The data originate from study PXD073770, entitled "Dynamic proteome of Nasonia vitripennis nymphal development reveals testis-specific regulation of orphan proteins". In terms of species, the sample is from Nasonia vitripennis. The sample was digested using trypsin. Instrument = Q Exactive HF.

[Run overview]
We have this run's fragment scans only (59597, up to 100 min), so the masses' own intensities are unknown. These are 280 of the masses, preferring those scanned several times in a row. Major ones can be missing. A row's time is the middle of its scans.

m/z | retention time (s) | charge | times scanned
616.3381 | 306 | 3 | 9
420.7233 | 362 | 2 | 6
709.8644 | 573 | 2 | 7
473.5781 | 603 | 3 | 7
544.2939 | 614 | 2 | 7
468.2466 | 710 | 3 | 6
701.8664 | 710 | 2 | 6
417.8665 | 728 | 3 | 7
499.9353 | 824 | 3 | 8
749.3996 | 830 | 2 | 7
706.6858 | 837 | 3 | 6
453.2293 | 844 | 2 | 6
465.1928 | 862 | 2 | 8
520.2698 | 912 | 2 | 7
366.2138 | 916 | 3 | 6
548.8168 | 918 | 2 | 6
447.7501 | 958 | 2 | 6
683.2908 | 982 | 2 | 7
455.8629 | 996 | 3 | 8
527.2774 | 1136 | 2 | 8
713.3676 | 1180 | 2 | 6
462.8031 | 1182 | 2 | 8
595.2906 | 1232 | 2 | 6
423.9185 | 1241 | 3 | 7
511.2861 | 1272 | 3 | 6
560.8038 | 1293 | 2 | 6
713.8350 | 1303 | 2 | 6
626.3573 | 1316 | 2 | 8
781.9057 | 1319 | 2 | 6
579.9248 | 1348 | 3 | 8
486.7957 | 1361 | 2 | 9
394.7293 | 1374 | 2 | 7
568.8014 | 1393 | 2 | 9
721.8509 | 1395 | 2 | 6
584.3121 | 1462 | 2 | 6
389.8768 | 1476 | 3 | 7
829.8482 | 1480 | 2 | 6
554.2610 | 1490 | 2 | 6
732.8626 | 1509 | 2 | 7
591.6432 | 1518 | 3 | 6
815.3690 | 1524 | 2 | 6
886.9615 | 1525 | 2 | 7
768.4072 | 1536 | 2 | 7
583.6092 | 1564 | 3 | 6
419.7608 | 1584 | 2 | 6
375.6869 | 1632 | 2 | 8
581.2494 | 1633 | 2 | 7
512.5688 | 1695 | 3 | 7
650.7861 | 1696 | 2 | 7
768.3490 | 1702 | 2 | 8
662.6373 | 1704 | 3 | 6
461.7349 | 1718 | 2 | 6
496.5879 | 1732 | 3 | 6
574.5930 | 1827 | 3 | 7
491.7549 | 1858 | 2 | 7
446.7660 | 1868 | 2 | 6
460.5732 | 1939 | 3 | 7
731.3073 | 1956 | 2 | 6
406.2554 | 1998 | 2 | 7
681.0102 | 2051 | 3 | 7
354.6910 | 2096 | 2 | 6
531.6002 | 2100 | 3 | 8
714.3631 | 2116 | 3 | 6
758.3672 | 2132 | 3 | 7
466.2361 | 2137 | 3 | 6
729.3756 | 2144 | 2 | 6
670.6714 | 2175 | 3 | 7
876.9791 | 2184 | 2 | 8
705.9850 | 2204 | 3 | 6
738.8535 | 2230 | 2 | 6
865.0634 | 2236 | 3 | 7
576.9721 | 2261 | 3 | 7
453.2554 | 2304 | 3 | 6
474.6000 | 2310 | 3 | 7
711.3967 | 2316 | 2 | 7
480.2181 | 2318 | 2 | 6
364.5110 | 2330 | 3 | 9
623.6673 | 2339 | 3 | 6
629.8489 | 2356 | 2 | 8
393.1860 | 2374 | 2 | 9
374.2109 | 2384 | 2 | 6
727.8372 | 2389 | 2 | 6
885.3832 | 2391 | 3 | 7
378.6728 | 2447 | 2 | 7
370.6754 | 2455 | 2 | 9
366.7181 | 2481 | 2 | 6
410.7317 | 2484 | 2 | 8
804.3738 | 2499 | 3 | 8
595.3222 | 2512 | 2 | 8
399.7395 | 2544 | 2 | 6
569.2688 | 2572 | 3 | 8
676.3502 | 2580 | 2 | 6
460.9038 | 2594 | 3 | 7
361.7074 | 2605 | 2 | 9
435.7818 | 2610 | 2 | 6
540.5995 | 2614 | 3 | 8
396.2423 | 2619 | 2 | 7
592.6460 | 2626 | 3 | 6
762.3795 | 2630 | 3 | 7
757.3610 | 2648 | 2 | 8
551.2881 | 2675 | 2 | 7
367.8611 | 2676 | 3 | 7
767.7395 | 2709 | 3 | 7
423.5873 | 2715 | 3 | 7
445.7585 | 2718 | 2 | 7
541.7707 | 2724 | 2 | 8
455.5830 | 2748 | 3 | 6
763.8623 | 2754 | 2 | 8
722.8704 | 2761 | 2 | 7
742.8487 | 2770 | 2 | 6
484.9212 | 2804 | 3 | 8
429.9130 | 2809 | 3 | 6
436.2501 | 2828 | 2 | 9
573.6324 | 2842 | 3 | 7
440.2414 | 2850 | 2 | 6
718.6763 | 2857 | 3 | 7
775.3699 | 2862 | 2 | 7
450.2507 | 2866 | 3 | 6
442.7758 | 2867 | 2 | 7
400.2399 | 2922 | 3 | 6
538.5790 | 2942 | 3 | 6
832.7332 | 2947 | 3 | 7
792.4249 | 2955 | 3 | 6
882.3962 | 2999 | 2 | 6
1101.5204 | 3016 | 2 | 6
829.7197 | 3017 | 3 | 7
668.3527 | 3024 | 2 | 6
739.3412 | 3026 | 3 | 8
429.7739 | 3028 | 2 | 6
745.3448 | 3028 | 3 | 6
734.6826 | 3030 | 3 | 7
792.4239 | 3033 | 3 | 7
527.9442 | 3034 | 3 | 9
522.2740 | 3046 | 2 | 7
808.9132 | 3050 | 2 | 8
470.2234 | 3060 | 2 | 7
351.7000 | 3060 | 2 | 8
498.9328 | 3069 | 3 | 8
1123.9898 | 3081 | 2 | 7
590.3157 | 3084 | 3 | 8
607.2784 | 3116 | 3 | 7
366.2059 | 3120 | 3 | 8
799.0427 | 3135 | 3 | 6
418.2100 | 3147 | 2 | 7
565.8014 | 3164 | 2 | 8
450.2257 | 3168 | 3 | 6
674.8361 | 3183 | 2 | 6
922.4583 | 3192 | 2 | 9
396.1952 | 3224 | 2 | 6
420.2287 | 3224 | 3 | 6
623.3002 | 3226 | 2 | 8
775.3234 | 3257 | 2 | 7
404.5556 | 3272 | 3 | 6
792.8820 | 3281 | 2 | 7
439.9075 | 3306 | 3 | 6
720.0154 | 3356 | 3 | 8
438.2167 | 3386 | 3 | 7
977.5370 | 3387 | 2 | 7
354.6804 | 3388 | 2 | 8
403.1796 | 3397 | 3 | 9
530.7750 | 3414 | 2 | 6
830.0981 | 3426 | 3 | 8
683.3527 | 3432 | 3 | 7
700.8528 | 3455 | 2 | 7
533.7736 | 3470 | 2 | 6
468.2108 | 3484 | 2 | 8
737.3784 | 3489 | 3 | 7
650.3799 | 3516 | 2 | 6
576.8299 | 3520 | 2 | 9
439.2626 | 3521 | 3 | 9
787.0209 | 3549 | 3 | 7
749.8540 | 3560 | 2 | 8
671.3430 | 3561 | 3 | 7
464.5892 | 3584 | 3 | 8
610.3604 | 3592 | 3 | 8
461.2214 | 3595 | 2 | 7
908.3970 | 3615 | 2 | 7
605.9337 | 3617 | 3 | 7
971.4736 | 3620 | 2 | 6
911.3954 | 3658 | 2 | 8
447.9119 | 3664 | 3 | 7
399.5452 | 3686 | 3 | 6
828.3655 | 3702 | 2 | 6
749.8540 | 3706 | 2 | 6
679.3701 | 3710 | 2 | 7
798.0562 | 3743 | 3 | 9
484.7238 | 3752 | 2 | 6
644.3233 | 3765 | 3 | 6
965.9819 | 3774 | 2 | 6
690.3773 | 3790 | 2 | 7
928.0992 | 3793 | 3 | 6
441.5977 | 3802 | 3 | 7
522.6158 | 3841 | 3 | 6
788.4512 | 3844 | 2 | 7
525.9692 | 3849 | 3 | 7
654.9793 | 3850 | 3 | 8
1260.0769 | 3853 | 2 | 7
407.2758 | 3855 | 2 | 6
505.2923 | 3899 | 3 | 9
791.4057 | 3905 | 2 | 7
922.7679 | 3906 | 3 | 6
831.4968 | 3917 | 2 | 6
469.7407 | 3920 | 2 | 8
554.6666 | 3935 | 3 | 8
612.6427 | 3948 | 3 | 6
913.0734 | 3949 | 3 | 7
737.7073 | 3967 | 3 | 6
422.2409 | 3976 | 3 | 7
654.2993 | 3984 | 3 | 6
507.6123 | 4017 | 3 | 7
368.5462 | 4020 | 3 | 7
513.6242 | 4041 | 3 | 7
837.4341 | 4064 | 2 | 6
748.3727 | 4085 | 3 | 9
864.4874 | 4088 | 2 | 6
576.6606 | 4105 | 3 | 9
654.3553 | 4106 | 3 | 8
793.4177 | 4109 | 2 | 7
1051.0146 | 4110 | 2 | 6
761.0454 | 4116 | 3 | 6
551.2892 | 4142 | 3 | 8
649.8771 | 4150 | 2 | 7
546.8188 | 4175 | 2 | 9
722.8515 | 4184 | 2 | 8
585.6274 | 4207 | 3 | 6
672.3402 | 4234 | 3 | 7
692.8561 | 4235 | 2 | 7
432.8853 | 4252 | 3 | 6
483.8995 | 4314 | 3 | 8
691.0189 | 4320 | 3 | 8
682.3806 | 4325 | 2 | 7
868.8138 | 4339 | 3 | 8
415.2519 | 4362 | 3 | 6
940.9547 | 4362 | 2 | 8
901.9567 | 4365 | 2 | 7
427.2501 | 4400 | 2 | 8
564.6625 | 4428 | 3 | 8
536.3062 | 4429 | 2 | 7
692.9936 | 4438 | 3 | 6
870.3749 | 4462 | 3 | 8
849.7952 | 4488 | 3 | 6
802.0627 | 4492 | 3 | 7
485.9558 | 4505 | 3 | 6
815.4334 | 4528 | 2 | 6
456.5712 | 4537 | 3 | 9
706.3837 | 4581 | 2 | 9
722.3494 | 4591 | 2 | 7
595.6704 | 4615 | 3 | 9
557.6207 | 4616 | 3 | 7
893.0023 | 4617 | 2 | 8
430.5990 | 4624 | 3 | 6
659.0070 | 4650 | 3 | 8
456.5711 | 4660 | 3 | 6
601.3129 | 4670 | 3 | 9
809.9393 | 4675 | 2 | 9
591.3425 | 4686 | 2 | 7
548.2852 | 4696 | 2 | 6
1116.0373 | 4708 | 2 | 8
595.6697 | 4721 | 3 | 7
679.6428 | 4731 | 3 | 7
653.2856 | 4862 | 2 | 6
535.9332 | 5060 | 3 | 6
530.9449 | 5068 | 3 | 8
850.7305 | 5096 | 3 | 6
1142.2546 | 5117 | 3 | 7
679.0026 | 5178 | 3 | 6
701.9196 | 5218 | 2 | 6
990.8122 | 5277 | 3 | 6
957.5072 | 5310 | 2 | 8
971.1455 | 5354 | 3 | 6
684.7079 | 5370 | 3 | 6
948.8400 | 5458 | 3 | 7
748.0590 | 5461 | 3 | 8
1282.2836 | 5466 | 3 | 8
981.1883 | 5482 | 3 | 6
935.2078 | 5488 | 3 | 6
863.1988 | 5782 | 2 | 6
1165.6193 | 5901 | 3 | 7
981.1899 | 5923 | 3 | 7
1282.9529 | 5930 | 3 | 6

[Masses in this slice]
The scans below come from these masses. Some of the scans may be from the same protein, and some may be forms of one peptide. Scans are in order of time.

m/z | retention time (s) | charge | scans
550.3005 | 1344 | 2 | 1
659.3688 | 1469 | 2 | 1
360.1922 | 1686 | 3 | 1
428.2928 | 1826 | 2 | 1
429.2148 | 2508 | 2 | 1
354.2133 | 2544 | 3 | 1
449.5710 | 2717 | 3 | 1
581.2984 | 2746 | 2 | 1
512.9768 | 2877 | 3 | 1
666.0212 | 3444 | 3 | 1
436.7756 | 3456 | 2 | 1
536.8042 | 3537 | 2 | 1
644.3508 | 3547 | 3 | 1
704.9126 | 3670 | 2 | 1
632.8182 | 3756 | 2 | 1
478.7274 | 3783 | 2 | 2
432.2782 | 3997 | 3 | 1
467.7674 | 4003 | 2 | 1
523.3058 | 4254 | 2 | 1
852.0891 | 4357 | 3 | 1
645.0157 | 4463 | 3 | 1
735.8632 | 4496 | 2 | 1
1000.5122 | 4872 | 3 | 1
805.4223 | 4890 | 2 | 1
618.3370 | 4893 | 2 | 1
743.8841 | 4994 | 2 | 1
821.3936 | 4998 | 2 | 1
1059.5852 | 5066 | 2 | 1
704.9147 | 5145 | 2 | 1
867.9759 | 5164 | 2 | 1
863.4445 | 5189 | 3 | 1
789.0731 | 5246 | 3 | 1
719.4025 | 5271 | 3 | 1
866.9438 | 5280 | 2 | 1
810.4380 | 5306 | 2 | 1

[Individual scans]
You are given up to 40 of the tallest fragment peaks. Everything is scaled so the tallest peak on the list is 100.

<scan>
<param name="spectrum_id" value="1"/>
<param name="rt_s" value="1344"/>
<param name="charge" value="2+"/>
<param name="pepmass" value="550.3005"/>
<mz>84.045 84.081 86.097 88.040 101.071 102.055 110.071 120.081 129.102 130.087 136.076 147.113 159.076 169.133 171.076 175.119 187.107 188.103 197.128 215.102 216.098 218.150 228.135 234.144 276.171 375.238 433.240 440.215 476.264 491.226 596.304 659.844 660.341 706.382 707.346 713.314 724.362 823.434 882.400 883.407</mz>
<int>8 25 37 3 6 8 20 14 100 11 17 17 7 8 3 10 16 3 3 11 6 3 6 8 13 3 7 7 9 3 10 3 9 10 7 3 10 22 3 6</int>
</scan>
Labelled peaks: 147.113 y1 +K, 234.144 y2 +S, 433.240 y4 +AQ, 596.304 y5 +Y, 724.362 y6 +Q, 823.434 y7 +V, 476.264 y8^2 +K, 276.171 b2 +FK, 375.238 b3 +V, 129.102 y1-H2O, 130.087 y1-NH3, 491.226 int. QYAQ, 84.045 imm Q-NH3, 84.081 imm K-NH3, 101.071 imm Q, 120.081 imm F, 136.076 imm Y
Peptide call: FKVQYAQSK with an M+1 precursor
Reliability: 99%
Source protein: Dynein heavy chain, cytoplasmic (A0A7M7QMQ3)

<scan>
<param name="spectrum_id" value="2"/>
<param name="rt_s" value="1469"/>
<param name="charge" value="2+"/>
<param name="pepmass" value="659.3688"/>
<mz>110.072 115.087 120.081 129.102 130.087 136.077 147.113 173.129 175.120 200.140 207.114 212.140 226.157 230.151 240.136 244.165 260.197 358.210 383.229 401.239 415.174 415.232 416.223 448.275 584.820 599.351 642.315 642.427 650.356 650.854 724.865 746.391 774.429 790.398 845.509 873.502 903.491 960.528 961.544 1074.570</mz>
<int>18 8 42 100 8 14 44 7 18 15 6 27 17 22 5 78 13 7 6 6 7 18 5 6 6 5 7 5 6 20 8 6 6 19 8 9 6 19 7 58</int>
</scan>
Labelled peaks: 147.113 y1 +K, 244.165 y2 +P, 358.210 y3 +N, 774.429 b6, 873.502 b7 +V, 960.528 b8 +S, 1074.570 b9 +N, 129.102 y1-H2O, 130.087 y1-NH3, 226.157 y2-H2O, 650.356 prec-H2O^2, 650.854 prec-NH3^2, 136.077 imm Y
Peptide call: RLIYNNVSNPK
Reliability: 99%
Source protein: Dynein heavy chain, cytoplasmic (A0A7M7QMQ3)

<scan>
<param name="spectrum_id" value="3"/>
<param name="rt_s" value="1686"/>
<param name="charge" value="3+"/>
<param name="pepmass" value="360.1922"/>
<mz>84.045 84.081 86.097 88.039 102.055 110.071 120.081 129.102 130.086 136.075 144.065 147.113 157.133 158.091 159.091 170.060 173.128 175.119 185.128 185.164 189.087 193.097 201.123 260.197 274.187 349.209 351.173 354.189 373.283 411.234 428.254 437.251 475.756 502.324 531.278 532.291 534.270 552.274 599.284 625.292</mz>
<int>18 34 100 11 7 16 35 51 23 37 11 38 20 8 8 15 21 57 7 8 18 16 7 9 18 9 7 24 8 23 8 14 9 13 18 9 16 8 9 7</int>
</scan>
Labelled peaks: 175.119 y1 +R, 274.187 y2 +V, 437.251 y3 +Y, 552.274 y4 +D, 411.234 y6^2 +LR, 475.756 y7^2 +E, 158.091 y1-NH3, 534.270 y4-H2O, 625.292 b5-NH3, 354.189 prec-H2O^3, 84.045 imm E-H2O, 86.097 imm L/I, 88.039 imm D, 102.055 imm E, 136.075 imm Y
Peptide call: QELRDYVR
Reliability: 99%
Source protein: Dynein heavy chain, cytoplasmic (A0A7M7QMQ3)

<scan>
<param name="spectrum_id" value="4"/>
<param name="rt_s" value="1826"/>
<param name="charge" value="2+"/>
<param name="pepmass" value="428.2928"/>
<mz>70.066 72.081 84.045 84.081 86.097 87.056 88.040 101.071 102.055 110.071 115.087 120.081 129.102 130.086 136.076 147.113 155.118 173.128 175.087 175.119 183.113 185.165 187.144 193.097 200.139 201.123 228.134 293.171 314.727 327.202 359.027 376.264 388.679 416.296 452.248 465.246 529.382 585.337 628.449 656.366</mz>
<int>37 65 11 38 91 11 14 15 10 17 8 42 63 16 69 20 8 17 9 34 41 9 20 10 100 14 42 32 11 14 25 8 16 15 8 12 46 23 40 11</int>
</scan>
Labelled peaks: 175.119 y1 +R, 416.296 y3 +LK, 529.382 y4 +I, 628.449 y5 +V, 314.727 y5^2, 228.134 b2 +NL, 327.202 b3 +V, 87.056 a1, 200.139 a2, 72.081 imm V, 84.081 imm K-NH3, 86.097 imm L/I
Peptide call: NLVILKR
Reliability: 45%
Lower-ranked matches: other (55%)
Source protein: Dynein heavy chain, cytoplasmic (A0A7M7QMQ3), if the peptide is right

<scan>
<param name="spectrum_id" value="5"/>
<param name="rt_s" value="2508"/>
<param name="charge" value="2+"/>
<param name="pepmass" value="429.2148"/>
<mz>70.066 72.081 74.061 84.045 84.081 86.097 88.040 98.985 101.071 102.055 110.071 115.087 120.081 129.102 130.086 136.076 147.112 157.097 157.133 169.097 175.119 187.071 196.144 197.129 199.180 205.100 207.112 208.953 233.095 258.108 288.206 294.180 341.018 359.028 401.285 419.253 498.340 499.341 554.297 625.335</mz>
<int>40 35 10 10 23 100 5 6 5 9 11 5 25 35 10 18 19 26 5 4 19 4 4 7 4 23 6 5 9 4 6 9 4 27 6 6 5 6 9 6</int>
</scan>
Labelled peaks: 147.112 y1 +K, 294.180 y2 +F, 554.297 y4 +PY, 625.335 y5 +A, 233.095 b2 +TM, 129.102 y1-H2O, 130.086 y1-NH3, 74.061 a1, 205.100 a2, 70.066 imm P, 84.081 imm K-NH3, 120.081 imm F, 136.076 imm Y
Peptide call: TMAPYFK
Reliability: 99%
Source protein: Dynein heavy chain, cytoplasmic (A0A7M7QMQ3)

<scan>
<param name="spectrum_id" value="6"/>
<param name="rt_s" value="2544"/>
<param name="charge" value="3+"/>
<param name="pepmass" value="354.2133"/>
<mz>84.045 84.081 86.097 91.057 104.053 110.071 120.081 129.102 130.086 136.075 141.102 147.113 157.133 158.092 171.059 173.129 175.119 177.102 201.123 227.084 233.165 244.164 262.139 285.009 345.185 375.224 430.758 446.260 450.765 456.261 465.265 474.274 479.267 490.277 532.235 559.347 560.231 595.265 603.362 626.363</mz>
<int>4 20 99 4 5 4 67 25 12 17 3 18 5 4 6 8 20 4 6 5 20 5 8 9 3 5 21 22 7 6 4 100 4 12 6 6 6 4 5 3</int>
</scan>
Labelled peaks: 175.119 y1 +R, 490.277 y4 +PAF, 603.362 y5 +L, 430.758 y7^2 +TR, 474.274 y8^2 +S, 201.123 b2 +LS, 158.092 y1-NH3, 465.265 y8-H2O^2, 173.129 a2, 345.185 int. STR, 86.097 imm L/I, 120.081 imm F
Peptide call: LSTRLPAFR
Reliability: 99%
Source protein: Dynein heavy chain, cytoplasmic (A0A7M7QMQ3)

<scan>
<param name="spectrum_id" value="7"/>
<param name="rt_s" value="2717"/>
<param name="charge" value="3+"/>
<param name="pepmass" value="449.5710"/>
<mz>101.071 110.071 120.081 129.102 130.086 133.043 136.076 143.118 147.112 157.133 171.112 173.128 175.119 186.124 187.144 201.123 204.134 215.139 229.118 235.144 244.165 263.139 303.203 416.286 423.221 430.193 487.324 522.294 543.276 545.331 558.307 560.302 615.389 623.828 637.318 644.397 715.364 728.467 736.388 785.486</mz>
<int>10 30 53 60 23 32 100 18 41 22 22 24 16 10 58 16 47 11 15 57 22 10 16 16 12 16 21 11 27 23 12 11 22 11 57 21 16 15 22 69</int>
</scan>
Labelled peaks: 147.112 y1 +K, 204.134 y2 +G, 303.203 y3 +V, 416.286 y4 +L, 545.331 y5 +E, 644.397 y6 +V, 430.193 b4, 543.276 b5 +L, 129.102 y1-H2O, 130.086 y1-NH3, 186.124 y2-H2O, 263.139 b5-H2O^2, 133.043 imm C(cam)
Peptide call: KDEGLC[+57.0215]VELVGK
Reliability: 99%
Source protein: Dynein heavy chain, cytoplasmic (A0A7M7QMQ3)

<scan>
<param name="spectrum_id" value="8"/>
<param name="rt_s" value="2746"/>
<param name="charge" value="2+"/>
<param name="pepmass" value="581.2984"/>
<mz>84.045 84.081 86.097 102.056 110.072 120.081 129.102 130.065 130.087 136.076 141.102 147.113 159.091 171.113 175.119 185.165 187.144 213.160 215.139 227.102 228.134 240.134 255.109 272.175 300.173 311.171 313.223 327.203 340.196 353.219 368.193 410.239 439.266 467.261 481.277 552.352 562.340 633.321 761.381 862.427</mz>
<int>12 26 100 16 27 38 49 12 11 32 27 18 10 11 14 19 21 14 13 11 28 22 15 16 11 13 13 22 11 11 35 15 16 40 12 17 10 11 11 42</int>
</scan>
Labelled peaks: 175.119 y1 +R, 633.321 y5, 761.381 y6 +Q, 862.427 y7 +T, 300.173 b2 +IW, 272.175 a2, 84.045 imm E-H2O, 86.097 imm L/I, 102.056 imm E, 159.091 imm W
Peptide call: IWTQIDETR
Reliability: 99%
Source protein: Dynein heavy chain, cytoplasmic (A0A7M7QMQ3)

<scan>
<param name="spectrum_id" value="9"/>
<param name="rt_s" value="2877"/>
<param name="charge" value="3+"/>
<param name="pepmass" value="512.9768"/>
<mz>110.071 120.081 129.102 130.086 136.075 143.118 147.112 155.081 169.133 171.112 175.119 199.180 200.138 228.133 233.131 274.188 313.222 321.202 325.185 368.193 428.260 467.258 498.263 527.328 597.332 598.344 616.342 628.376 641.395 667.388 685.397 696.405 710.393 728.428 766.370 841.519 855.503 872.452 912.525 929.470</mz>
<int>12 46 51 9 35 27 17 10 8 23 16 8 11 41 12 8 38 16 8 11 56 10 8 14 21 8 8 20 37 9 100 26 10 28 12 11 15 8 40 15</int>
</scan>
Labelled peaks: 147.112 y1 +K, 641.395 y6, 321.202 y6^2, 728.428 y7 +S, 841.519 y8 +L, 498.263 b5, 597.332 b6 +V, 696.405 b7 +V, 667.388 b13^2, 129.102 y1-H2O, 130.086 y1-NH3, 325.185 int. PVQ, 368.193 int. PNGV, 467.258 int. PNGVV
Peptide call: KTPNGVVLSPVQLGK
Reliability: 99%
Source protein: Dynein heavy chain, cytoplasmic (A0A7M7QMQ3)

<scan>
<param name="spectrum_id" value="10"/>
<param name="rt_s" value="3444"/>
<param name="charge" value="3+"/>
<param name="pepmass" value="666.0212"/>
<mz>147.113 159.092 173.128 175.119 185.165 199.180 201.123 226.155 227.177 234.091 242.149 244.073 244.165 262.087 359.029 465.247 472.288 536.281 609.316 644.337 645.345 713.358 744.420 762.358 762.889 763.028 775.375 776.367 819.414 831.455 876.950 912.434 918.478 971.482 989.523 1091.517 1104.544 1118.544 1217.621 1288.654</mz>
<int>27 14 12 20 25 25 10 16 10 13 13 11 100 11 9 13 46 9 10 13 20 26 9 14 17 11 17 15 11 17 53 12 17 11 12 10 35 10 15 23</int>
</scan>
Labelled peaks: 147.113 y1 +K, 244.165 y2 +P, 819.414 b7, 1118.544 b10 +IEG, 1217.621 b11 +V, 609.316 b11^2, 1288.654 b12 +A, 713.358 b13^2 +H, 762.889 b14^2 +V, 876.950 b16^2 +ID, 226.155 y2-H2O, 465.247 int. HVID
Peptide call: ALERYEGIEGVAHVIDPK
Reliability: 90%
Source protein: Dynein heavy chain, cytoplasmic (A0A7M7QMQ3)

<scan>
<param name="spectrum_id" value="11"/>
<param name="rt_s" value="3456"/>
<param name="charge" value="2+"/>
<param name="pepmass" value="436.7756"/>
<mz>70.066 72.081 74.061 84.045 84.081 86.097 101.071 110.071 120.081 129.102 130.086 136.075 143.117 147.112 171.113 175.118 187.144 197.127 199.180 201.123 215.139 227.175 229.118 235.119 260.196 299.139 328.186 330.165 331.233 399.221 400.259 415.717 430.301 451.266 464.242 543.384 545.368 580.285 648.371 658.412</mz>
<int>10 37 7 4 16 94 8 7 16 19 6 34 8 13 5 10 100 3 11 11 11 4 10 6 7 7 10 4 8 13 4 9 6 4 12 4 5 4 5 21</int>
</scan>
Labelled peaks: 147.112 y1 +K, 260.196 y2 +L, 331.233 y3 +A, 430.301 y4 +V, 543.384 y5 +I, 658.412 y6 +D, 215.139 b2 +TI, 330.165 b3 +D, 129.102 y1-H2O, 130.086 y1-NH3, 197.127 b2-H2O, 74.061 a1, 187.144 a2, 143.117 int. VA-CO, 171.113 int. VA, 201.123 int. ID-CO, 229.118 int. ID, 328.186 int. DIV, 399.221 int. DIVA, 72.081 imm V, 84.081 imm K-NH3, 86.097 imm L/I
Peptide call: TIDIVALK
Reliability: 99%
Source protein: Dynein heavy chain, cytoplasmic (A0A7M7QMQ3)

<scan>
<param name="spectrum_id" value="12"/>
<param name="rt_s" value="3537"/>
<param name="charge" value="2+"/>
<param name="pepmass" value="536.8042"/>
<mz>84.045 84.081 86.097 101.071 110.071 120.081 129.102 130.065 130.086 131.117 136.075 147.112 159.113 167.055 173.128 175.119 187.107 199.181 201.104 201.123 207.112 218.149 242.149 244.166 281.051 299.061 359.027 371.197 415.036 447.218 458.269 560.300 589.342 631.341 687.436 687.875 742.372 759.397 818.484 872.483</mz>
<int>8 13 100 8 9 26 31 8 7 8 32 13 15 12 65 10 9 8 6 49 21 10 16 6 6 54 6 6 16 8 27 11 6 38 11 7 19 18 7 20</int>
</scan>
Labelled peaks: 147.112 y1 +K, 218.149 y2 +A, 447.218 y4 +ND, 560.300 y5 +L, 631.341 y6 +A, 759.397 y7 +Q, 872.483 y8 +L, 201.123 b2 +SL, 129.102 y1-H2O, 130.086 y1-NH3, 742.372 y7-NH3, 371.197 y7-H2O^2, 173.128 a2, 242.149 int. LQ, 84.045 imm Q-NH3, 84.081 imm K-NH3, 86.097 imm L/I, 101.071 imm Q
Peptide call: SLLQALNDAK
Reliability: 99%
Source protein: Dynein heavy chain, cytoplasmic (A0A7M7QMQ3)

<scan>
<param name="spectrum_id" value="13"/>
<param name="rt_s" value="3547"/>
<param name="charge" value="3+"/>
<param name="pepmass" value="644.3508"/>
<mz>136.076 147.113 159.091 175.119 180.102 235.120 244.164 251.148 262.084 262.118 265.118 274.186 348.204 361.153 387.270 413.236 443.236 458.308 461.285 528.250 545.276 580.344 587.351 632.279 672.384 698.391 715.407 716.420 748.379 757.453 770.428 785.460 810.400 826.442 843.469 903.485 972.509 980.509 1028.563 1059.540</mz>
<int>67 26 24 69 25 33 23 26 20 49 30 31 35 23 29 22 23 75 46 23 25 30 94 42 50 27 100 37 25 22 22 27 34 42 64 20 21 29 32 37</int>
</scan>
Labelled peaks: 175.119 y1 +R, 274.186 y2 +V, 387.270 y3 +L, 458.308 y4 +A, 587.351 y5 +E, 715.407 y6 +Q, 843.469 y7 +Q, 972.509 y8 +E, 1059.540 y9 +S, 348.204 b3 +IPH, 461.285 b4 +I, 672.384 b6 +PN, 785.460 b7 +L, 698.391 y6-NH3, 826.442 y7-NH3, 413.236 y7-H2O^2, 235.120 int. PH, 251.148 int. HI
Peptide call: IPHIPNLSSEQQEALVR
Reliability: 99%
Source protein: Dynein heavy chain, cytoplasmic (A0A7M7QMQ3)

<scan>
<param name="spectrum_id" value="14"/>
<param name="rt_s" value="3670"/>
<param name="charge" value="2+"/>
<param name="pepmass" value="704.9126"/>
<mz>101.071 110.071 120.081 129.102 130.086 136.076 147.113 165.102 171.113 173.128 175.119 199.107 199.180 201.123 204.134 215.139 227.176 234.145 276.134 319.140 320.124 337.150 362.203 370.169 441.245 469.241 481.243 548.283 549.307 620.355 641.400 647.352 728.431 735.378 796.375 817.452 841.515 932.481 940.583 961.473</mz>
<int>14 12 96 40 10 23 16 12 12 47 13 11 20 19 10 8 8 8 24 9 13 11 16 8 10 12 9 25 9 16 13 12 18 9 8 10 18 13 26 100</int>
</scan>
Compared with scan 9, this peptide measures about 128.10 Da lighter. The peaks in common include that scan's y1, y6, y7 and y8. Shifted by that mass: scan 9's b5 to 370.169 (b4 here), b6 to 469.241 (b5 here).
Labelled peaks: 147.113 y1 +K, 204.134 y2 +G, 641.400 y6, 728.431 y7 +S, 841.515 y8 +L, 940.583 y9 +V, 199.107 b2 +TP, 370.169 b4 +NG, 469.241 b5 +V, 129.102 y1-H2O, 130.086 y1-NH3, 171.113 a2, 441.245 a5, 101.071 imm Q
Peptide call: TPNGVVLSPVQLGK
Reliability: 99%
Source protein: Dynein heavy chain, cytoplasmic (A0A7M7QMQ3)
Further peaks fit a co-eluting peptide: SIEM[+15.9949]DGLVWGASK, charge 2, m/z 704.84; its peaks: 201.123 b2, 234.145 y2, 362.203 y4, 548.283 y5, 647.352 y6, 817.452 y8, 932.481 y9

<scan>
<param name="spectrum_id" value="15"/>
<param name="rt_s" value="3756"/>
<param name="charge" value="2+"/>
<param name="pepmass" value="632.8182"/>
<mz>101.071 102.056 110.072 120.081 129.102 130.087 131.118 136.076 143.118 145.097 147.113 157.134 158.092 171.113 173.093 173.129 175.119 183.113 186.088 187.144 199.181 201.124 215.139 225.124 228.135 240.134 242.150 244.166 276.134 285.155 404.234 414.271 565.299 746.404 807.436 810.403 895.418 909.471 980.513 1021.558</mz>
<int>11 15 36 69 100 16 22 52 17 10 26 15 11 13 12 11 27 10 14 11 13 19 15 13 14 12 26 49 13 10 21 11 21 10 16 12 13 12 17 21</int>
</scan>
Labelled peaks: 147.113 y1 +K, 228.135 b2 +LN, 129.102 y1-H2O, 130.087 y1-NH3, 102.056 imm E
Peptide call: LNEDISLWM[+15.9949]K
Reliability: 60%
Lower-ranked matches: other (40%)
Source protein: Dynein heavy chain, cytoplasmic (A0A7M7QMQ3), if the peptide is right

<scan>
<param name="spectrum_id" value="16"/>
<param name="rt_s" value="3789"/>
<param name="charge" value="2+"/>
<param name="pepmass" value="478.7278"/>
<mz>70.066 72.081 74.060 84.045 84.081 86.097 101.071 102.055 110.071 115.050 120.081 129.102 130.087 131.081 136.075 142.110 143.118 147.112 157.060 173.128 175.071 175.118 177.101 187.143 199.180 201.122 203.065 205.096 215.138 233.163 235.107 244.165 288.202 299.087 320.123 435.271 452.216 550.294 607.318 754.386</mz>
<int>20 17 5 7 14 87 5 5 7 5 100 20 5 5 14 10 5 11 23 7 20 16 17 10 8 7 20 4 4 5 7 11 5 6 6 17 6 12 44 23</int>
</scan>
Labelled peaks: 175.118 y1 +R, 288.202 y2 +I, 435.271 y3 +F, 550.294 y4 +D, 607.318 y5 +G, 754.386 y6 +F, 203.065 b2 +SD, 175.071 a2, 177.101 int. FG-CO, 205.096 int. FG, 320.123 int. DFG, 86.097 imm L/I, 120.081 imm F
Peptide call: SDFGDFIR
Reliability: 99%
Source protein: Dynein heavy chain, cytoplasmic (A0A7M7QMQ3)

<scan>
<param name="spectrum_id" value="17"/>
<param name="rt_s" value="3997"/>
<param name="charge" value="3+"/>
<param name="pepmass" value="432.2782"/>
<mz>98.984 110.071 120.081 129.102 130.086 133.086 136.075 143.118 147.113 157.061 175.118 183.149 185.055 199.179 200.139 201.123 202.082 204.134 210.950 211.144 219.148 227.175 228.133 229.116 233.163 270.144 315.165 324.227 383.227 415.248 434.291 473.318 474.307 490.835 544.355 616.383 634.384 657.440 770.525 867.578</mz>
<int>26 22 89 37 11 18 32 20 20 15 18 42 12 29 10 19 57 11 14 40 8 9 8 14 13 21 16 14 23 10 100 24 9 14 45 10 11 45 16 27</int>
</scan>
Labelled peaks: 147.113 y1 +K, 473.318 y4 +GLR, 544.355 y5 +A, 657.440 y6 +I, 770.525 y7 +L, 867.578 y8 +P, 434.291 y8^2, 490.835 y9^2 +I, 202.082 b2 +SN, 315.165 b3 +I, 129.102 y1-H2O, 130.086 y1-NH3, 200.139 y3-NH3^2, 185.055 b2-NH3, 183.149 int. IP-CO, 199.179 int. II-CO, 211.144 int. IP, 227.175 int. II, 228.133 int. NI, 324.227 int. IIP
Peptide call: SNIIPLIAGLRK
Reliability: 99%
Source protein: Dynein heavy chain, cytoplasmic (A0A7M7QMQ3)

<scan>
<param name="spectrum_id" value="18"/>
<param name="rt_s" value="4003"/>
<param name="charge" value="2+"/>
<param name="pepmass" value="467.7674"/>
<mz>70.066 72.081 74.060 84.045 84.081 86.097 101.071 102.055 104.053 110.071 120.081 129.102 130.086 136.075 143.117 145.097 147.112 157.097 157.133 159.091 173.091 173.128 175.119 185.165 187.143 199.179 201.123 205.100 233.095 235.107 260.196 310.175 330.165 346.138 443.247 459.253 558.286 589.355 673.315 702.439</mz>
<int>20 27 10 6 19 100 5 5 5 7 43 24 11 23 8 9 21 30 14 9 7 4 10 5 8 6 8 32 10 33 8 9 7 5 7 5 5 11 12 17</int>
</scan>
Labelled peaks: 147.112 y1 +K, 260.196 y2 +I, 589.355 y5 +SEL, 702.439 y6 +L, 233.095 b2 +TM, 129.102 y1-H2O, 130.086 y1-NH3, 74.060 a1, 205.100 a2, 459.253 prec-NH3^2, 330.165 int. LSE, 443.247 int. LSEL, 84.045 imm E-H2O, 84.081 imm K-NH3, 86.097 imm L/I, 102.055 imm E, 104.053 imm M
Peptide call: TMLSELIK
Reliability: 99%
Source protein: Dynein heavy chain, cytoplasmic (A0A7M7QMQ3)

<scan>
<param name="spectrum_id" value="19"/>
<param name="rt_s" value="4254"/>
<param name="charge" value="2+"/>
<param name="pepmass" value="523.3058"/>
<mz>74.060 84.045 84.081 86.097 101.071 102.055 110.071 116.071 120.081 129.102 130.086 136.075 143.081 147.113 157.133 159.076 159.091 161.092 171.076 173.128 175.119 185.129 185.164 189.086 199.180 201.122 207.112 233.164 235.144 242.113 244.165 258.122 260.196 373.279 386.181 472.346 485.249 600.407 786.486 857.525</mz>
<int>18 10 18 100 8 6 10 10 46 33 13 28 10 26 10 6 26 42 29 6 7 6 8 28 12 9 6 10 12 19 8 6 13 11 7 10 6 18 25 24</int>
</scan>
Labelled peaks: 147.113 y1 +K, 260.196 y2 +L, 373.279 y3 +L, 472.346 y4 +V, 600.407 y5 +Q, 786.486 y6 +W, 857.525 y7 +A, 189.086 b2 +TS, 129.102 y1-H2O, 130.086 y1-NH3, 171.076 b2-H2O, 242.113 b3-H2O, 74.060 a1, 161.092 a2, 159.076 int. SA, 258.122 int. AW, 386.181 int. AWQ, 485.249 int. AWQV, 84.045 imm Q-NH3, 84.081 imm K-NH3, 86.097 imm L/I, 101.071 imm Q, 159.091 imm W
Peptide call: TSAWQVLLK
Reliability: 99%
Source protein: Dynein heavy chain, cytoplasmic (A0A7M7QMQ3)

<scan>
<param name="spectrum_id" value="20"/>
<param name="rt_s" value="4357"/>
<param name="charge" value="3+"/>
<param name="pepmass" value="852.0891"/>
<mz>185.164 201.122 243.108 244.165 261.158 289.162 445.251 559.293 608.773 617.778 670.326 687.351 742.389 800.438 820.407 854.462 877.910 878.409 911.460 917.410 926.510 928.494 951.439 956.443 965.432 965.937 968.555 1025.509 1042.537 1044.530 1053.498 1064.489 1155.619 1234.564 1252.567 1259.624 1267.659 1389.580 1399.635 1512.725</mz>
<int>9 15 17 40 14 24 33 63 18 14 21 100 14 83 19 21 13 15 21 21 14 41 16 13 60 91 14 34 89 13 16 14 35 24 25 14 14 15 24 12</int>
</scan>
Labelled peaks: 289.162 y2 +NR, 445.251 y4 +GV, 559.293 y5 +N, 687.351 y6 +Q, 800.438 y7 +L, 928.494 y8 +Q, 1042.537 y9 +N, 1155.619 y10 +L, 1064.489 b10, 1252.567 b12 +ST, 1399.635 b13 +F, 1512.725 b14 +L, 877.910 b16^2 +NQ, 670.326 y6-NH3, 911.460 y8-NH3, 1025.509 y9-NH3, 1044.530 y19-H2O^2, 1234.564 b12-H2O, 617.778 b12-H2O^2, 243.108 int. NQ, 261.158 int. FL, 878.409 b16^2 iso1
Peptide call: VSDFGSKVEDSTFLNQLQNGVNR
Reliability: 99%
Source protein: Dynein heavy chain, cytoplasmic (A0A7M7QMQ3)

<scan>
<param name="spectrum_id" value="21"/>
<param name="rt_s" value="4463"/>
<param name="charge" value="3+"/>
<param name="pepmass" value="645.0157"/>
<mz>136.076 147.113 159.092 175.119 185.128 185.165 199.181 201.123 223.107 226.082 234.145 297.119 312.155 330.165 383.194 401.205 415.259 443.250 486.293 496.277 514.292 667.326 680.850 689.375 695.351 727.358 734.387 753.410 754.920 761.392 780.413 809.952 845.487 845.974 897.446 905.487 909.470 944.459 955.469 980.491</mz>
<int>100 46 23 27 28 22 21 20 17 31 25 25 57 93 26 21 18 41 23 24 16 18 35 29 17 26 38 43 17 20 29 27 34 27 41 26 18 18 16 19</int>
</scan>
Labelled peaks: 147.113 y1 +K, 234.145 y2 +S, 734.387 y6, 897.446 y7 +Y, 753.410 y12^2, 809.952 y13^2 +L, 226.082 b2-H2O, 297.119 b3-H2O, 695.351 b6-H2O, 905.487 b8-H2O, 136.076 imm Y, 159.092 imm W
Peptide call: ENALERPILYSNWLSK
Reliability: 90%
Source protein: Dynein heavy chain, cytoplasmic (A0A7M7QMQ3)

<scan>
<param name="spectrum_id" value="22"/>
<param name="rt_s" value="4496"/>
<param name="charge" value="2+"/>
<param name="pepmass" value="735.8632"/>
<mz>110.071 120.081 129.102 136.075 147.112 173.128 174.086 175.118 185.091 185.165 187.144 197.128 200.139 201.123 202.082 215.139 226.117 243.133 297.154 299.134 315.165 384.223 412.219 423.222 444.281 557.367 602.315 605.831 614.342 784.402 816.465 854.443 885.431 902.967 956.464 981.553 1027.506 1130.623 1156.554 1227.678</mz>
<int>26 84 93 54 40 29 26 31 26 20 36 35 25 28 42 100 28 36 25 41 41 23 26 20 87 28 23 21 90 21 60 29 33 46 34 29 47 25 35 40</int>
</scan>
Labelled peaks: 147.112 y1 +K, 423.222 y3 +EF, 885.431 y7, 956.464 y8 +A, 1027.506 y9 +A, 1156.554 y10 +E, 202.082 b2 +NS, 315.165 b3 +L, 129.102 y1-H2O, 297.154 b3-H2O, 174.086 a2, 120.081 imm F, 136.075 imm Y
Peptide call: NSLEAAYDAIEFK
Reliability: 90%
Source protein: Dynein heavy chain, cytoplasmic (A0A7M7QMQ3)
Further peaks fit a co-eluting peptide: EIPSNIC[+57.0215]VLPSLK, charge 2, m/z 735.41; its peaks: 243.133 b2, 444.281 y4, 557.367 y5, 816.465 y7, 1130.623 y10, 1227.678 y11

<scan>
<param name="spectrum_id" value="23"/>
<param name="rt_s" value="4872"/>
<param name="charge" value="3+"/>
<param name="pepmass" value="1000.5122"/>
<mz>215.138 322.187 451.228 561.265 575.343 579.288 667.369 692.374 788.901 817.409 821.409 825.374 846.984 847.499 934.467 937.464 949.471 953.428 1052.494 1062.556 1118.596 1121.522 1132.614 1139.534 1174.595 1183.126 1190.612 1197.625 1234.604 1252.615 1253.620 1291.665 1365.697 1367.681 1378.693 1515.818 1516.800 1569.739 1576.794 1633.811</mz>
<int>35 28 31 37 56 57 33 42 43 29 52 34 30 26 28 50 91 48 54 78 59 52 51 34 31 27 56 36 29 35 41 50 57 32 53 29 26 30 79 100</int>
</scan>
Labelled peaks: 322.187 y2 +FR, 451.228 y3 +E, 579.288 y4 +Q, 692.374 y5 +I, 821.409 y6 +E, 949.471 y7 +Q, 1062.556 y8 +I, 1190.612 y9 +Q, 1291.665 y10 +T, 1378.693 y11 +S, 1576.794 y13 +PT, 788.901 y13^2, 1633.811 y14 +G, 817.409 y14^2, 825.374 b8, 953.428 b9 +Q, 1052.494 b10 +V, 1139.534 b11 +S, 1252.615 b12 +L, 1365.697 b13 +L, 1121.522 b11-H2O, 1234.604 b12-H2O, 1253.620 b12 iso1
Peptide call: PAPSNQTEQVSLLGPTSTQIQEIQEFR with an M+1 precursor
Reliability: 90%

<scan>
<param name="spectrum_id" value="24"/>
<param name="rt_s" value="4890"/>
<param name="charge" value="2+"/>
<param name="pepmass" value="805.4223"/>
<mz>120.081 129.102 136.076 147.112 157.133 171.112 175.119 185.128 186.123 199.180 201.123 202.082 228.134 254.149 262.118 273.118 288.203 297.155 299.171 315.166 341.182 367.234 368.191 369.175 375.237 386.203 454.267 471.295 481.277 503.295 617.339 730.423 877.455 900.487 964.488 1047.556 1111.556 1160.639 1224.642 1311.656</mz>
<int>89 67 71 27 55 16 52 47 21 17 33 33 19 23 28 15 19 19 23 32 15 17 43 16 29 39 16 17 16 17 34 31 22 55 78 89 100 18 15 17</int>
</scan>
Labelled peaks: 175.119 y1 +R, 288.203 y2 +L, 375.237 y3 +S, 503.295 y4 +Q, 617.339 y5 +N, 730.423 y6 +L, 877.455 y7 +M[+15.9949], 964.488 y8 +S, 1111.556 y9 +F, 1224.642 y10 +L, 185.128 b2 +AL, 299.171 b3 +N, 386.203 b4 +S, 900.487 y8-CH4SO, 1047.556 y9-CH4SO, 1160.639 y10-CH4SO, 368.191 b4-H2O, 369.175 b4-NH3, 481.277 b5-H2O, 157.133 a2, 201.123 int. SL, 202.082 int. NS, 228.134 int. LN, 297.155 int. LNS-H2O, 315.166 int. LNS, 120.081 imm F
Peptide call: ALNSLFSM[+15.9949]LNQSLR
Reliability: 99%
Source protein: Dynein heavy chain, cytoplasmic (A0A7M7QMQ3)

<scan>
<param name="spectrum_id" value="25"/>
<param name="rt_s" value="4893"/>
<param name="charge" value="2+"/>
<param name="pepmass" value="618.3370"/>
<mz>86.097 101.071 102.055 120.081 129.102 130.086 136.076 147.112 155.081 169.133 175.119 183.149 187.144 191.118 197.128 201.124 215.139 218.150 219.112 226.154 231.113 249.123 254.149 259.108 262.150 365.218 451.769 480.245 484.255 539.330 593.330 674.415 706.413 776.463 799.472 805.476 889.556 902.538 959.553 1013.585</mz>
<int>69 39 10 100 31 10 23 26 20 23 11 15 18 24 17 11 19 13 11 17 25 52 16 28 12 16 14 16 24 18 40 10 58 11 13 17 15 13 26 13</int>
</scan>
Labelled peaks: 147.112 y1 +K, 218.150 y2 +A, 365.218 y3 +F, 480.245 y4 +D, 593.330 y5 +I, 706.413 y6 +I, 805.476 y7 +V, 902.538 y8 +P, 451.769 y8^2, 959.553 y9 +G, 129.102 y1-H2O, 130.086 y1-NH3, 201.124 y2-NH3, 259.108 b2-H2O, 102.055 a1, 249.123 a2, 155.081 int. GP, 169.133 int. PV-CO, 191.118 int. FA-CO, 197.128 int. PV, 219.112 int. FA, 254.149 int. GPV, 86.097 imm L/I, 120.081 imm F
Peptide call: EFGPVIIDFAK
Reliability: 99%
Source protein: Dynein heavy chain, cytoplasmic (A0A7M7QMQ3)

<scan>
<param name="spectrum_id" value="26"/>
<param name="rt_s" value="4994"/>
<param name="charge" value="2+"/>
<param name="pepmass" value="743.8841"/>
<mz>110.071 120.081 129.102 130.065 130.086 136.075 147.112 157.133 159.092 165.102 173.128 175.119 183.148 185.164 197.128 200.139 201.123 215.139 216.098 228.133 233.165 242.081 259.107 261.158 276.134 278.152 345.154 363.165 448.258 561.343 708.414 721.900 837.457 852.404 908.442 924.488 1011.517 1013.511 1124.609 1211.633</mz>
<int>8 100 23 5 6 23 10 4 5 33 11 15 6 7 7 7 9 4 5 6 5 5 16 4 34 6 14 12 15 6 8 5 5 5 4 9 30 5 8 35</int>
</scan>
Labelled peaks: 147.112 y1 +K, 278.152 y2 +M, 448.258 y4 +GL, 561.343 y5 +L, 708.414 y6 +F, 837.457 y7 +E, 924.488 y8 +S, 1011.517 y9 +S, 1124.609 y10 +I, 1211.633 y11 +S, 276.134 b2 +FQ, 363.165 b3 +S, 129.102 y1-H2O, 130.086 y1-NH3, 259.107 b2-NH3, 345.154 b3-H2O, 173.128 int. SI-CO, 201.123 int. SI, 216.098 int. QS, 233.165 int. FL-CO, 261.158 int. FL, 120.081 imm F
Peptide call: FQSISSEFLGLMK
Reliability: 99%
Source protein: Dynein heavy chain, cytoplasmic (A0A7M7QMQ3)

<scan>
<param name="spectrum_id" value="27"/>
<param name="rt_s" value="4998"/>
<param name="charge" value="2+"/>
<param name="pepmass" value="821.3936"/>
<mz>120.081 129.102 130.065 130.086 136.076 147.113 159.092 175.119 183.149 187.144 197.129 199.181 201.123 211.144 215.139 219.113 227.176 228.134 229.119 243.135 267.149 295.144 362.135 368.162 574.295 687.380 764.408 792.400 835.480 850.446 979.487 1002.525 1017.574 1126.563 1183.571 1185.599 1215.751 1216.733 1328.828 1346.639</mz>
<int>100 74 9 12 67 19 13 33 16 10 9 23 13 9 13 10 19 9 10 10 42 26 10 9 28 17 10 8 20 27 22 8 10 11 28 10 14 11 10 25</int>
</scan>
Labelled peaks: 175.119 y1 +R, 574.295 y5, 687.380 y6 +L, 850.446 y7 +Y, 979.487 y8 +E, 1126.563 y9 +F, 1183.571 y10 +G, 1346.639 y11 +Y, 295.144 b2 +FF, 267.149 a2, 228.134 int. VQ, 368.162 int. FYG, 120.081 imm F, 136.076 imm Y
Peptide call: FFYGFEYLGVQDR with an M+1 precursor
Reliability: 99%
Source protein: Dynein heavy chain, cytoplasmic (A0A7M7QMQ3)

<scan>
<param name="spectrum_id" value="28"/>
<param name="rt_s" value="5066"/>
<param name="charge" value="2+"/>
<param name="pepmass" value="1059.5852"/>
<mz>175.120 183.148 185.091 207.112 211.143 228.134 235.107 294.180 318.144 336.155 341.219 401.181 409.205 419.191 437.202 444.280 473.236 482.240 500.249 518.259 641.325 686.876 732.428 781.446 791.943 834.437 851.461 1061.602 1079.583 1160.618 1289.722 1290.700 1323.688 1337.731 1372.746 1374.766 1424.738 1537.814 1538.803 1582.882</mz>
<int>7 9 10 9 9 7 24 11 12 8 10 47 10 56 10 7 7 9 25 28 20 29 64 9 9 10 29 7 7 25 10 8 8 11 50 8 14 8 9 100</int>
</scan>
Labelled peaks: 294.180 y2 +FK, 409.205 y3 +D, 732.428 y6 +PII, 1372.746 y12, 686.876 y12^2, 1582.882 y14 +PL, 791.943 y14^2, 235.107 b2 +SF, 336.155 b3 +T, 437.202 b4 +T, 318.144 b3-H2O, 419.191 b4-H2O, 518.259 b5-H2O, 207.112 a2, 183.148 int. PL-CO, 185.091 int. PS, 211.143 int. PL, 228.134 int. NI, 641.325 int. PSQTNI
Peptide call: SFTTVPLPSQTNIPIIDFK
Reliability: 90%
Source protein: Dynein heavy chain, cytoplasmic (A0A7M7QMQ3)

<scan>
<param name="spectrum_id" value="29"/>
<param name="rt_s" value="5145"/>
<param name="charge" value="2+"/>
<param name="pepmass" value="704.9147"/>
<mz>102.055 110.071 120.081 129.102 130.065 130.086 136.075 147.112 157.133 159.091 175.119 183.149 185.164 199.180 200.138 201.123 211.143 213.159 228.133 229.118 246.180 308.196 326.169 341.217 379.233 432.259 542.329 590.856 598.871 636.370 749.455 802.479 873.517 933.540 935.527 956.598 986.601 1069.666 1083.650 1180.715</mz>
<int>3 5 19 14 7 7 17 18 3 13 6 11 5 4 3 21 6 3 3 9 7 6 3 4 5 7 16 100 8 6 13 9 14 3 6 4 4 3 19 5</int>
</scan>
Labelled peaks: 147.112 y1 +K, 246.180 y2 +V, 432.259 y3 +W, 802.479 y7, 873.517 y8 +A, 986.601 y9 +I, 1083.650 y10 +P, 542.329 y10^2, 1180.715 y11 +P, 590.856 y11^2, 229.118 b2 +DL, 326.169 b3 +P, 129.102 y1-H2O, 130.086 y1-NH3, 201.123 a2, 183.149 int. LP-CO, 211.143 int. LP, 308.196 int. LPP, 379.233 int. PPIA, 159.091 imm W
Peptide call: DLPPIAGSIIWVK
Reliability: 99%
Source protein: Dynein heavy chain, cytoplasmic (A0A7M7QMQ3)

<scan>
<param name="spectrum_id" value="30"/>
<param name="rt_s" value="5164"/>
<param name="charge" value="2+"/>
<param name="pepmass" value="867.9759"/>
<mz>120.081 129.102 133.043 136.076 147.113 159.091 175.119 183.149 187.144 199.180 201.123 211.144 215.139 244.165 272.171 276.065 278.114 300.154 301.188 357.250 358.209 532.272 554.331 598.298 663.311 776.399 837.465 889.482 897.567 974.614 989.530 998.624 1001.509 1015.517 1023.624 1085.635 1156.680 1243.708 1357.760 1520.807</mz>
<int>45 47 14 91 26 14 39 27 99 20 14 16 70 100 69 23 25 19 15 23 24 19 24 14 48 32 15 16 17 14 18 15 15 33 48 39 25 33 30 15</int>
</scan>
Labelled peaks: 147.113 y1 +K, 244.165 y2 +P, 357.250 y3 +L, 897.567 y7, 1085.635 y9 +ST, 1156.680 y10 +A, 1243.708 y11 +S, 1357.760 y12 +N, 1520.807 y13 +Y, 215.139 b2 +TL, 129.102 y1-H2O, 187.144 a2, 183.149 int. LP-CO, 211.144 int. LP, 278.114 int. YN, 136.076 imm Y, 159.091 imm W
Peptide call: TLYNSASTWLQLLPK
Reliability: 99%
Source protein: Dynein heavy chain, cytoplasmic (A0A7M7QMQ3)

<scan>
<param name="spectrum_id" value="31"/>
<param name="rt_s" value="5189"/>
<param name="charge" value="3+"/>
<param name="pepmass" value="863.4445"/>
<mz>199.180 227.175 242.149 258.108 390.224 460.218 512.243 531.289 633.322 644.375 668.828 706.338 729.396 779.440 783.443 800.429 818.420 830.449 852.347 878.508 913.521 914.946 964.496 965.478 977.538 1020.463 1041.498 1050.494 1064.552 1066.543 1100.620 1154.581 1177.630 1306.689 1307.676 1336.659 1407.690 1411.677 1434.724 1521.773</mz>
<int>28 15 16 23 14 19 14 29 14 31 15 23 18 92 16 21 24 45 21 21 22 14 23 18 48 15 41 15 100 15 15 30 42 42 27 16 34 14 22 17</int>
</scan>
Labelled peaks: 531.289 y4, 644.375 y5 +L, 830.449 y6 +W, 977.538 y7 +F, 1064.552 y8 +S, 1177.630 y9 +I, 1306.689 y10 +E, 1434.724 y11 +Q, 1041.498 b10, 1154.581 b11 +L, 1411.677 b13 +QE, 706.338 b13^2, 512.243 b10-H2O^2, 633.322 b12-NH3^2, 242.149 int. LQ, 258.108 int. QE
Peptide call: LNRDPESGTALQEISFWLNLER
Reliability: 90%
Source protein: Dynein heavy chain, cytoplasmic (A0A7M7QMQ3)

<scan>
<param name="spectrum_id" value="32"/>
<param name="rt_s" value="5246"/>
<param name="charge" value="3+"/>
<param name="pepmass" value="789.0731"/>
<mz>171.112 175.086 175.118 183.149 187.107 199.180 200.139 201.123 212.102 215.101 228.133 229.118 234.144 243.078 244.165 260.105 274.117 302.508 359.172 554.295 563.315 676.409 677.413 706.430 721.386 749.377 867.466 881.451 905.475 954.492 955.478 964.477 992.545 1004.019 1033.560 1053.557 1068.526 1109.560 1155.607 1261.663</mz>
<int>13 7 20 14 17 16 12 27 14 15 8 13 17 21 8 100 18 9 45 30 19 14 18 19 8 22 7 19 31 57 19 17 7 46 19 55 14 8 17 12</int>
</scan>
Labelled peaks: 234.144 y2 +SK, 749.377 y6, 905.475 y8 +GV, 1033.560 y9 +K, 1261.663 y11 +DL, 954.492 y16^2, 1004.019 y17^2 +V, 1053.557 y18^2 +V, 260.105 b2 +MQ, 359.172 b3 +V, 243.078 b2-NH3, 200.139 int. QV-CO, 201.123 int. LS, 228.133 int. QV, 229.118 int. DL, 274.117 int. WS
Peptide call: MQVVFEELQDLKGVWSELSK
Reliability: 90%
Source protein: Dynein heavy chain, cytoplasmic (A0A7M7QMQ3)

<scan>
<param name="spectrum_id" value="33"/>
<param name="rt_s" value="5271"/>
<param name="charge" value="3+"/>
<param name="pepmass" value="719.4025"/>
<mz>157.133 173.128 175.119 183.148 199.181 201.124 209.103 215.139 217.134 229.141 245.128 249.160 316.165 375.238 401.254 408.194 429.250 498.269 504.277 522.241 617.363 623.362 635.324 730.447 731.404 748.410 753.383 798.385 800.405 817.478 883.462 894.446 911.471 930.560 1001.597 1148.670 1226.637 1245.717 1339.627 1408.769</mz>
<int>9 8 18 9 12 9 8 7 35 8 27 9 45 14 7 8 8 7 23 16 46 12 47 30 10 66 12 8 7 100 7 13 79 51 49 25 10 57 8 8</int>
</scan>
Labelled peaks: 175.119 y1 +R, 375.238 y3 +SI, 504.277 y4 +E, 617.363 y5 +I, 730.447 y6 +L, 817.478 y7 +S, 930.560 y8 +I, 1001.597 y9 +A, 1148.670 y10 +F, 1245.717 y11 +P, 623.362 y11^2, 1408.769 y12 +Y, 209.103 b2 +AH, 408.194 b4 +QA, 522.241 b5 +N, 635.324 b6 +L, 748.410 b7 +L, 911.471 b8 +Y, 1226.637 b11 +PFA, 894.446 b8-NH3, 173.128 int. IS-CO, 201.124 int. IS, 217.134 int. PF-CO, 245.128 int. PF, 316.165 int. PFA, 429.250 int. PFAI
Peptide call: AHQANLLYPFAISLIESIR
Reliability: 99%
Source protein: Dynein heavy chain, cytoplasmic (A0A7M7QMQ3)

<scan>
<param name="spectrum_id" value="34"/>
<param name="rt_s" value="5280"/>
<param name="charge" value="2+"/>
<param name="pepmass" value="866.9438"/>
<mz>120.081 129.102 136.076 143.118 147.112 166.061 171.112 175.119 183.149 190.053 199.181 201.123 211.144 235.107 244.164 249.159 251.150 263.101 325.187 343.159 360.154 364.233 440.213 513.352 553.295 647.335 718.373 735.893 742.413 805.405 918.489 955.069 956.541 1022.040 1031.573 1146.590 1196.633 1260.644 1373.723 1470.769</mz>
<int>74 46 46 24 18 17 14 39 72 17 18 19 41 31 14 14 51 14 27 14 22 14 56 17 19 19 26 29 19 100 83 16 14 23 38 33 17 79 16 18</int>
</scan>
Labelled peaks: 175.119 y1 +R, 647.335 y5, 718.373 y6 +A, 805.405 y7 +S, 918.489 y8 +L, 1031.573 y9 +L, 1146.590 y10 +D, 1260.644 y11 +N, 1373.723 y12 +I, 1470.769 y13 +P, 735.893 y13^2, 263.101 b2 +DF, 360.154 b3 +P, 235.107 a2, 183.149 int. PI-CO, 201.123 int. LS, 211.144 int. PI, 325.187 int. PIN, 343.159 int. IND, 440.213 int. PIND, 553.295 int. PINDL, 120.081 imm F
Peptide call: DFPINDLLSATELER
Reliability: 99%
Source protein: Dynein heavy chain, cytoplasmic (A0A7M7QMQ3)

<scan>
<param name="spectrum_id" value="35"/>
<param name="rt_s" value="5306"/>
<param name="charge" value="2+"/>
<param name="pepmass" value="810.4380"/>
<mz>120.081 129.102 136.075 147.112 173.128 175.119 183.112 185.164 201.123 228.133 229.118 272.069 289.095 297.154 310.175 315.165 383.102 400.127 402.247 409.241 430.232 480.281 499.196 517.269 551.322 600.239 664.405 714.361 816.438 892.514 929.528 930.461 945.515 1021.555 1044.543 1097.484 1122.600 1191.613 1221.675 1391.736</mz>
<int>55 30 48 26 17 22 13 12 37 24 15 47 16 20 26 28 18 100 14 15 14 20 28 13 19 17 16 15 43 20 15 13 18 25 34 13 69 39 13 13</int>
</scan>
Labelled peaks: 175.119 y1 +R, 402.247 y3 +VQ, 517.269 y4 +D, 816.438 y6 +WI, 929.528 y7 +I, 1044.543 y8 +D, 1191.613 y9 +F, 1391.736 y11 +SL, 228.133 b2 +IN, 315.165 b3 +S, 297.154 b3-H2O, 120.081 imm F
Peptide call: INSLFDIWIDVQR with an M+1 precursor
Reliability: 99%
Source protein: Dynein heavy chain, cytoplasmic (A0A7M7QMQ3)

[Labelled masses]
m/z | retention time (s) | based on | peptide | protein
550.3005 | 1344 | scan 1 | FKVQYAQSK with an M+1 precursor | Dynein heavy chain, cytoplasmic (A0A7M7QMQ3)
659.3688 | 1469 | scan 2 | RLIYNNVSNPK | Dynein heavy chain, cytoplasmic (A0A7M7QMQ3)
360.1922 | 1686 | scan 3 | QELRDYVR | Dynein heavy chain, cytoplasmic (A0A7M7QMQ3)
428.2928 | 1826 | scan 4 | NLVILKR (only a guess) | Dynein heavy chain, cytoplasmic (A0A7M7QMQ3), if the peptide is right
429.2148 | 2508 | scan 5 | TMAPYFK | Dynein heavy chain, cytoplasmic (A0A7M7QMQ3)
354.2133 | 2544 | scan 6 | LSTRLPAFR | Dynein heavy chain, cytoplasmic (A0A7M7QMQ3)
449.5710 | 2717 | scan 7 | KDEGLC[+57.0215]VELVGK | Dynein heavy chain, cytoplasmic (A0A7M7QMQ3)
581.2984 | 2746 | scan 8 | IWTQIDETR | Dynein heavy chain, cytoplasmic (A0A7M7QMQ3)
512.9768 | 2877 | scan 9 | KTPNGVVLSPVQLGK | Dynein heavy chain, cytoplasmic (A0A7M7QMQ3)
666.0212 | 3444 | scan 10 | ALERYEGIEGVAHVIDPK | Dynein heavy chain, cytoplasmic (A0A7M7QMQ3)
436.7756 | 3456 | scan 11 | TIDIVALK | Dynein heavy chain, cytoplasmic (A0A7M7QMQ3)
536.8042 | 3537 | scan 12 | SLLQALNDAK | Dynein heavy chain, cytoplasmic (A0A7M7QMQ3)
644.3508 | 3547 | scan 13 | IPHIPNLSSEQQEALVR | Dynein heavy chain, cytoplasmic (A0A7M7QMQ3)
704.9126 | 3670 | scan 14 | TPNGVVLSPVQLGK | Dynein heavy chain, cytoplasmic (A0A7M7QMQ3)
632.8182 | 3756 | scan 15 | LNEDISLWM[+15.9949]K (uncertain) | Dynein heavy chain, cytoplasmic (A0A7M7QMQ3), if the peptide is right
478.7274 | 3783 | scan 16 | SDFGDFIR | Dynein heavy chain, cytoplasmic (A0A7M7QMQ3)
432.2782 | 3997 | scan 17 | SNIIPLIAGLRK | Dynein heavy chain, cytoplasmic (A0A7M7QMQ3)
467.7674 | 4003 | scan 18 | TMLSELIK | Dynein heavy chain, cytoplasmic (A0A7M7QMQ3)
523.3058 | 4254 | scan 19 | TSAWQVLLK | Dynein heavy chain, cytoplasmic (A0A7M7QMQ3)
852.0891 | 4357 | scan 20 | VSDFGSKVEDSTFLNQLQNGVNR | Dynein heavy chain, cytoplasmic (A0A7M7QMQ3)
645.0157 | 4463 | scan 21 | ENALERPILYSNWLSK | Dynein heavy chain, cytoplasmic (A0A7M7QMQ3)
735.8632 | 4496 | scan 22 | NSLEAAYDAIEFK | Dynein heavy chain, cytoplasmic (A0A7M7QMQ3)
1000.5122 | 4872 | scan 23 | PAPSNQTEQVSLLGPTSTQIQEIQEFR with an M+1 precursor | -
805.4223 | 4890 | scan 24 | ALNSLFSM[+15.9949]LNQSLR | Dynein heavy chain, cytoplasmic (A0A7M7QMQ3)
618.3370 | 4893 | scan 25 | EFGPVIIDFAK | Dynein heavy chain, cytoplasmic (A0A7M7QMQ3)
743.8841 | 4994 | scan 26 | FQSISSEFLGLMK | Dynein heavy chain, cytoplasmic (A0A7M7QMQ3)
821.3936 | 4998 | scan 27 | FFYGFEYLGVQDR with an M+1 precursor | Dynein heavy chain, cytoplasmic (A0A7M7QMQ3)
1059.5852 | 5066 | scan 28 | SFTTVPLPSQTNIPIIDFK | Dynein heavy chain, cytoplasmic (A0A7M7QMQ3)
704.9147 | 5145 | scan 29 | DLPPIAGSIIWVK | Dynein heavy chain, cytoplasmic (A0A7M7QMQ3)
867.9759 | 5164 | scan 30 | TLYNSASTWLQLLPK | Dynein heavy chain, cytoplasmic (A0A7M7QMQ3)
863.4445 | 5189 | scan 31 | LNRDPESGTALQEISFWLNLER | Dynein heavy chain, cytoplasmic (A0A7M7QMQ3)
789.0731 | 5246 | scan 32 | MQVVFEELQDLKGVWSELSK | Dynein heavy chain, cytoplasmic (A0A7M7QMQ3)
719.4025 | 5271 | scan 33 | AHQANLLYPFAISLIESIR | Dynein heavy chain, cytoplasmic (A0A7M7QMQ3)
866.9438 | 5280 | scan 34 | DFPINDLLSATELER | Dynein heavy chain, cytoplasmic (A0A7M7QMQ3)
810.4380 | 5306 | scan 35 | INSLFDIWIDVQR with an M+1 precursor | Dynein heavy chain, cytoplasmic (A0A7M7QMQ3)

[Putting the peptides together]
- Scans 1, 2, 3, 5, 6, 7, 8, 9, 10, 11, 12, 13, 14, 16, 17, 18, 19, 20, 21, 22, 24, 25, 26, 27, 28, 29, 30, 31, 32, 33, 34 and 35: 32 peptides of Dynein heavy chain, cytoplasmic (A0A7M7QMQ3). These scans cover residues 164-170, 237-259, 270-291, 346-360, 627-635, 644-656, 772-790, 803-814, 1032-1044, 1102-1112, 1320-1348, 1531-1543, 1569-1581, 1824-1834, 1866-1878, 1990-2001, 2229-2255, 2449-2462, 2507-2533, 2638-2652, 2844-2851, 2859-2874, 2882-2889, 3744-3753, 3916-3941, 4380-4394 and 4451-4458 of its 4650 residues. Scans 4 and 15 may belong here too.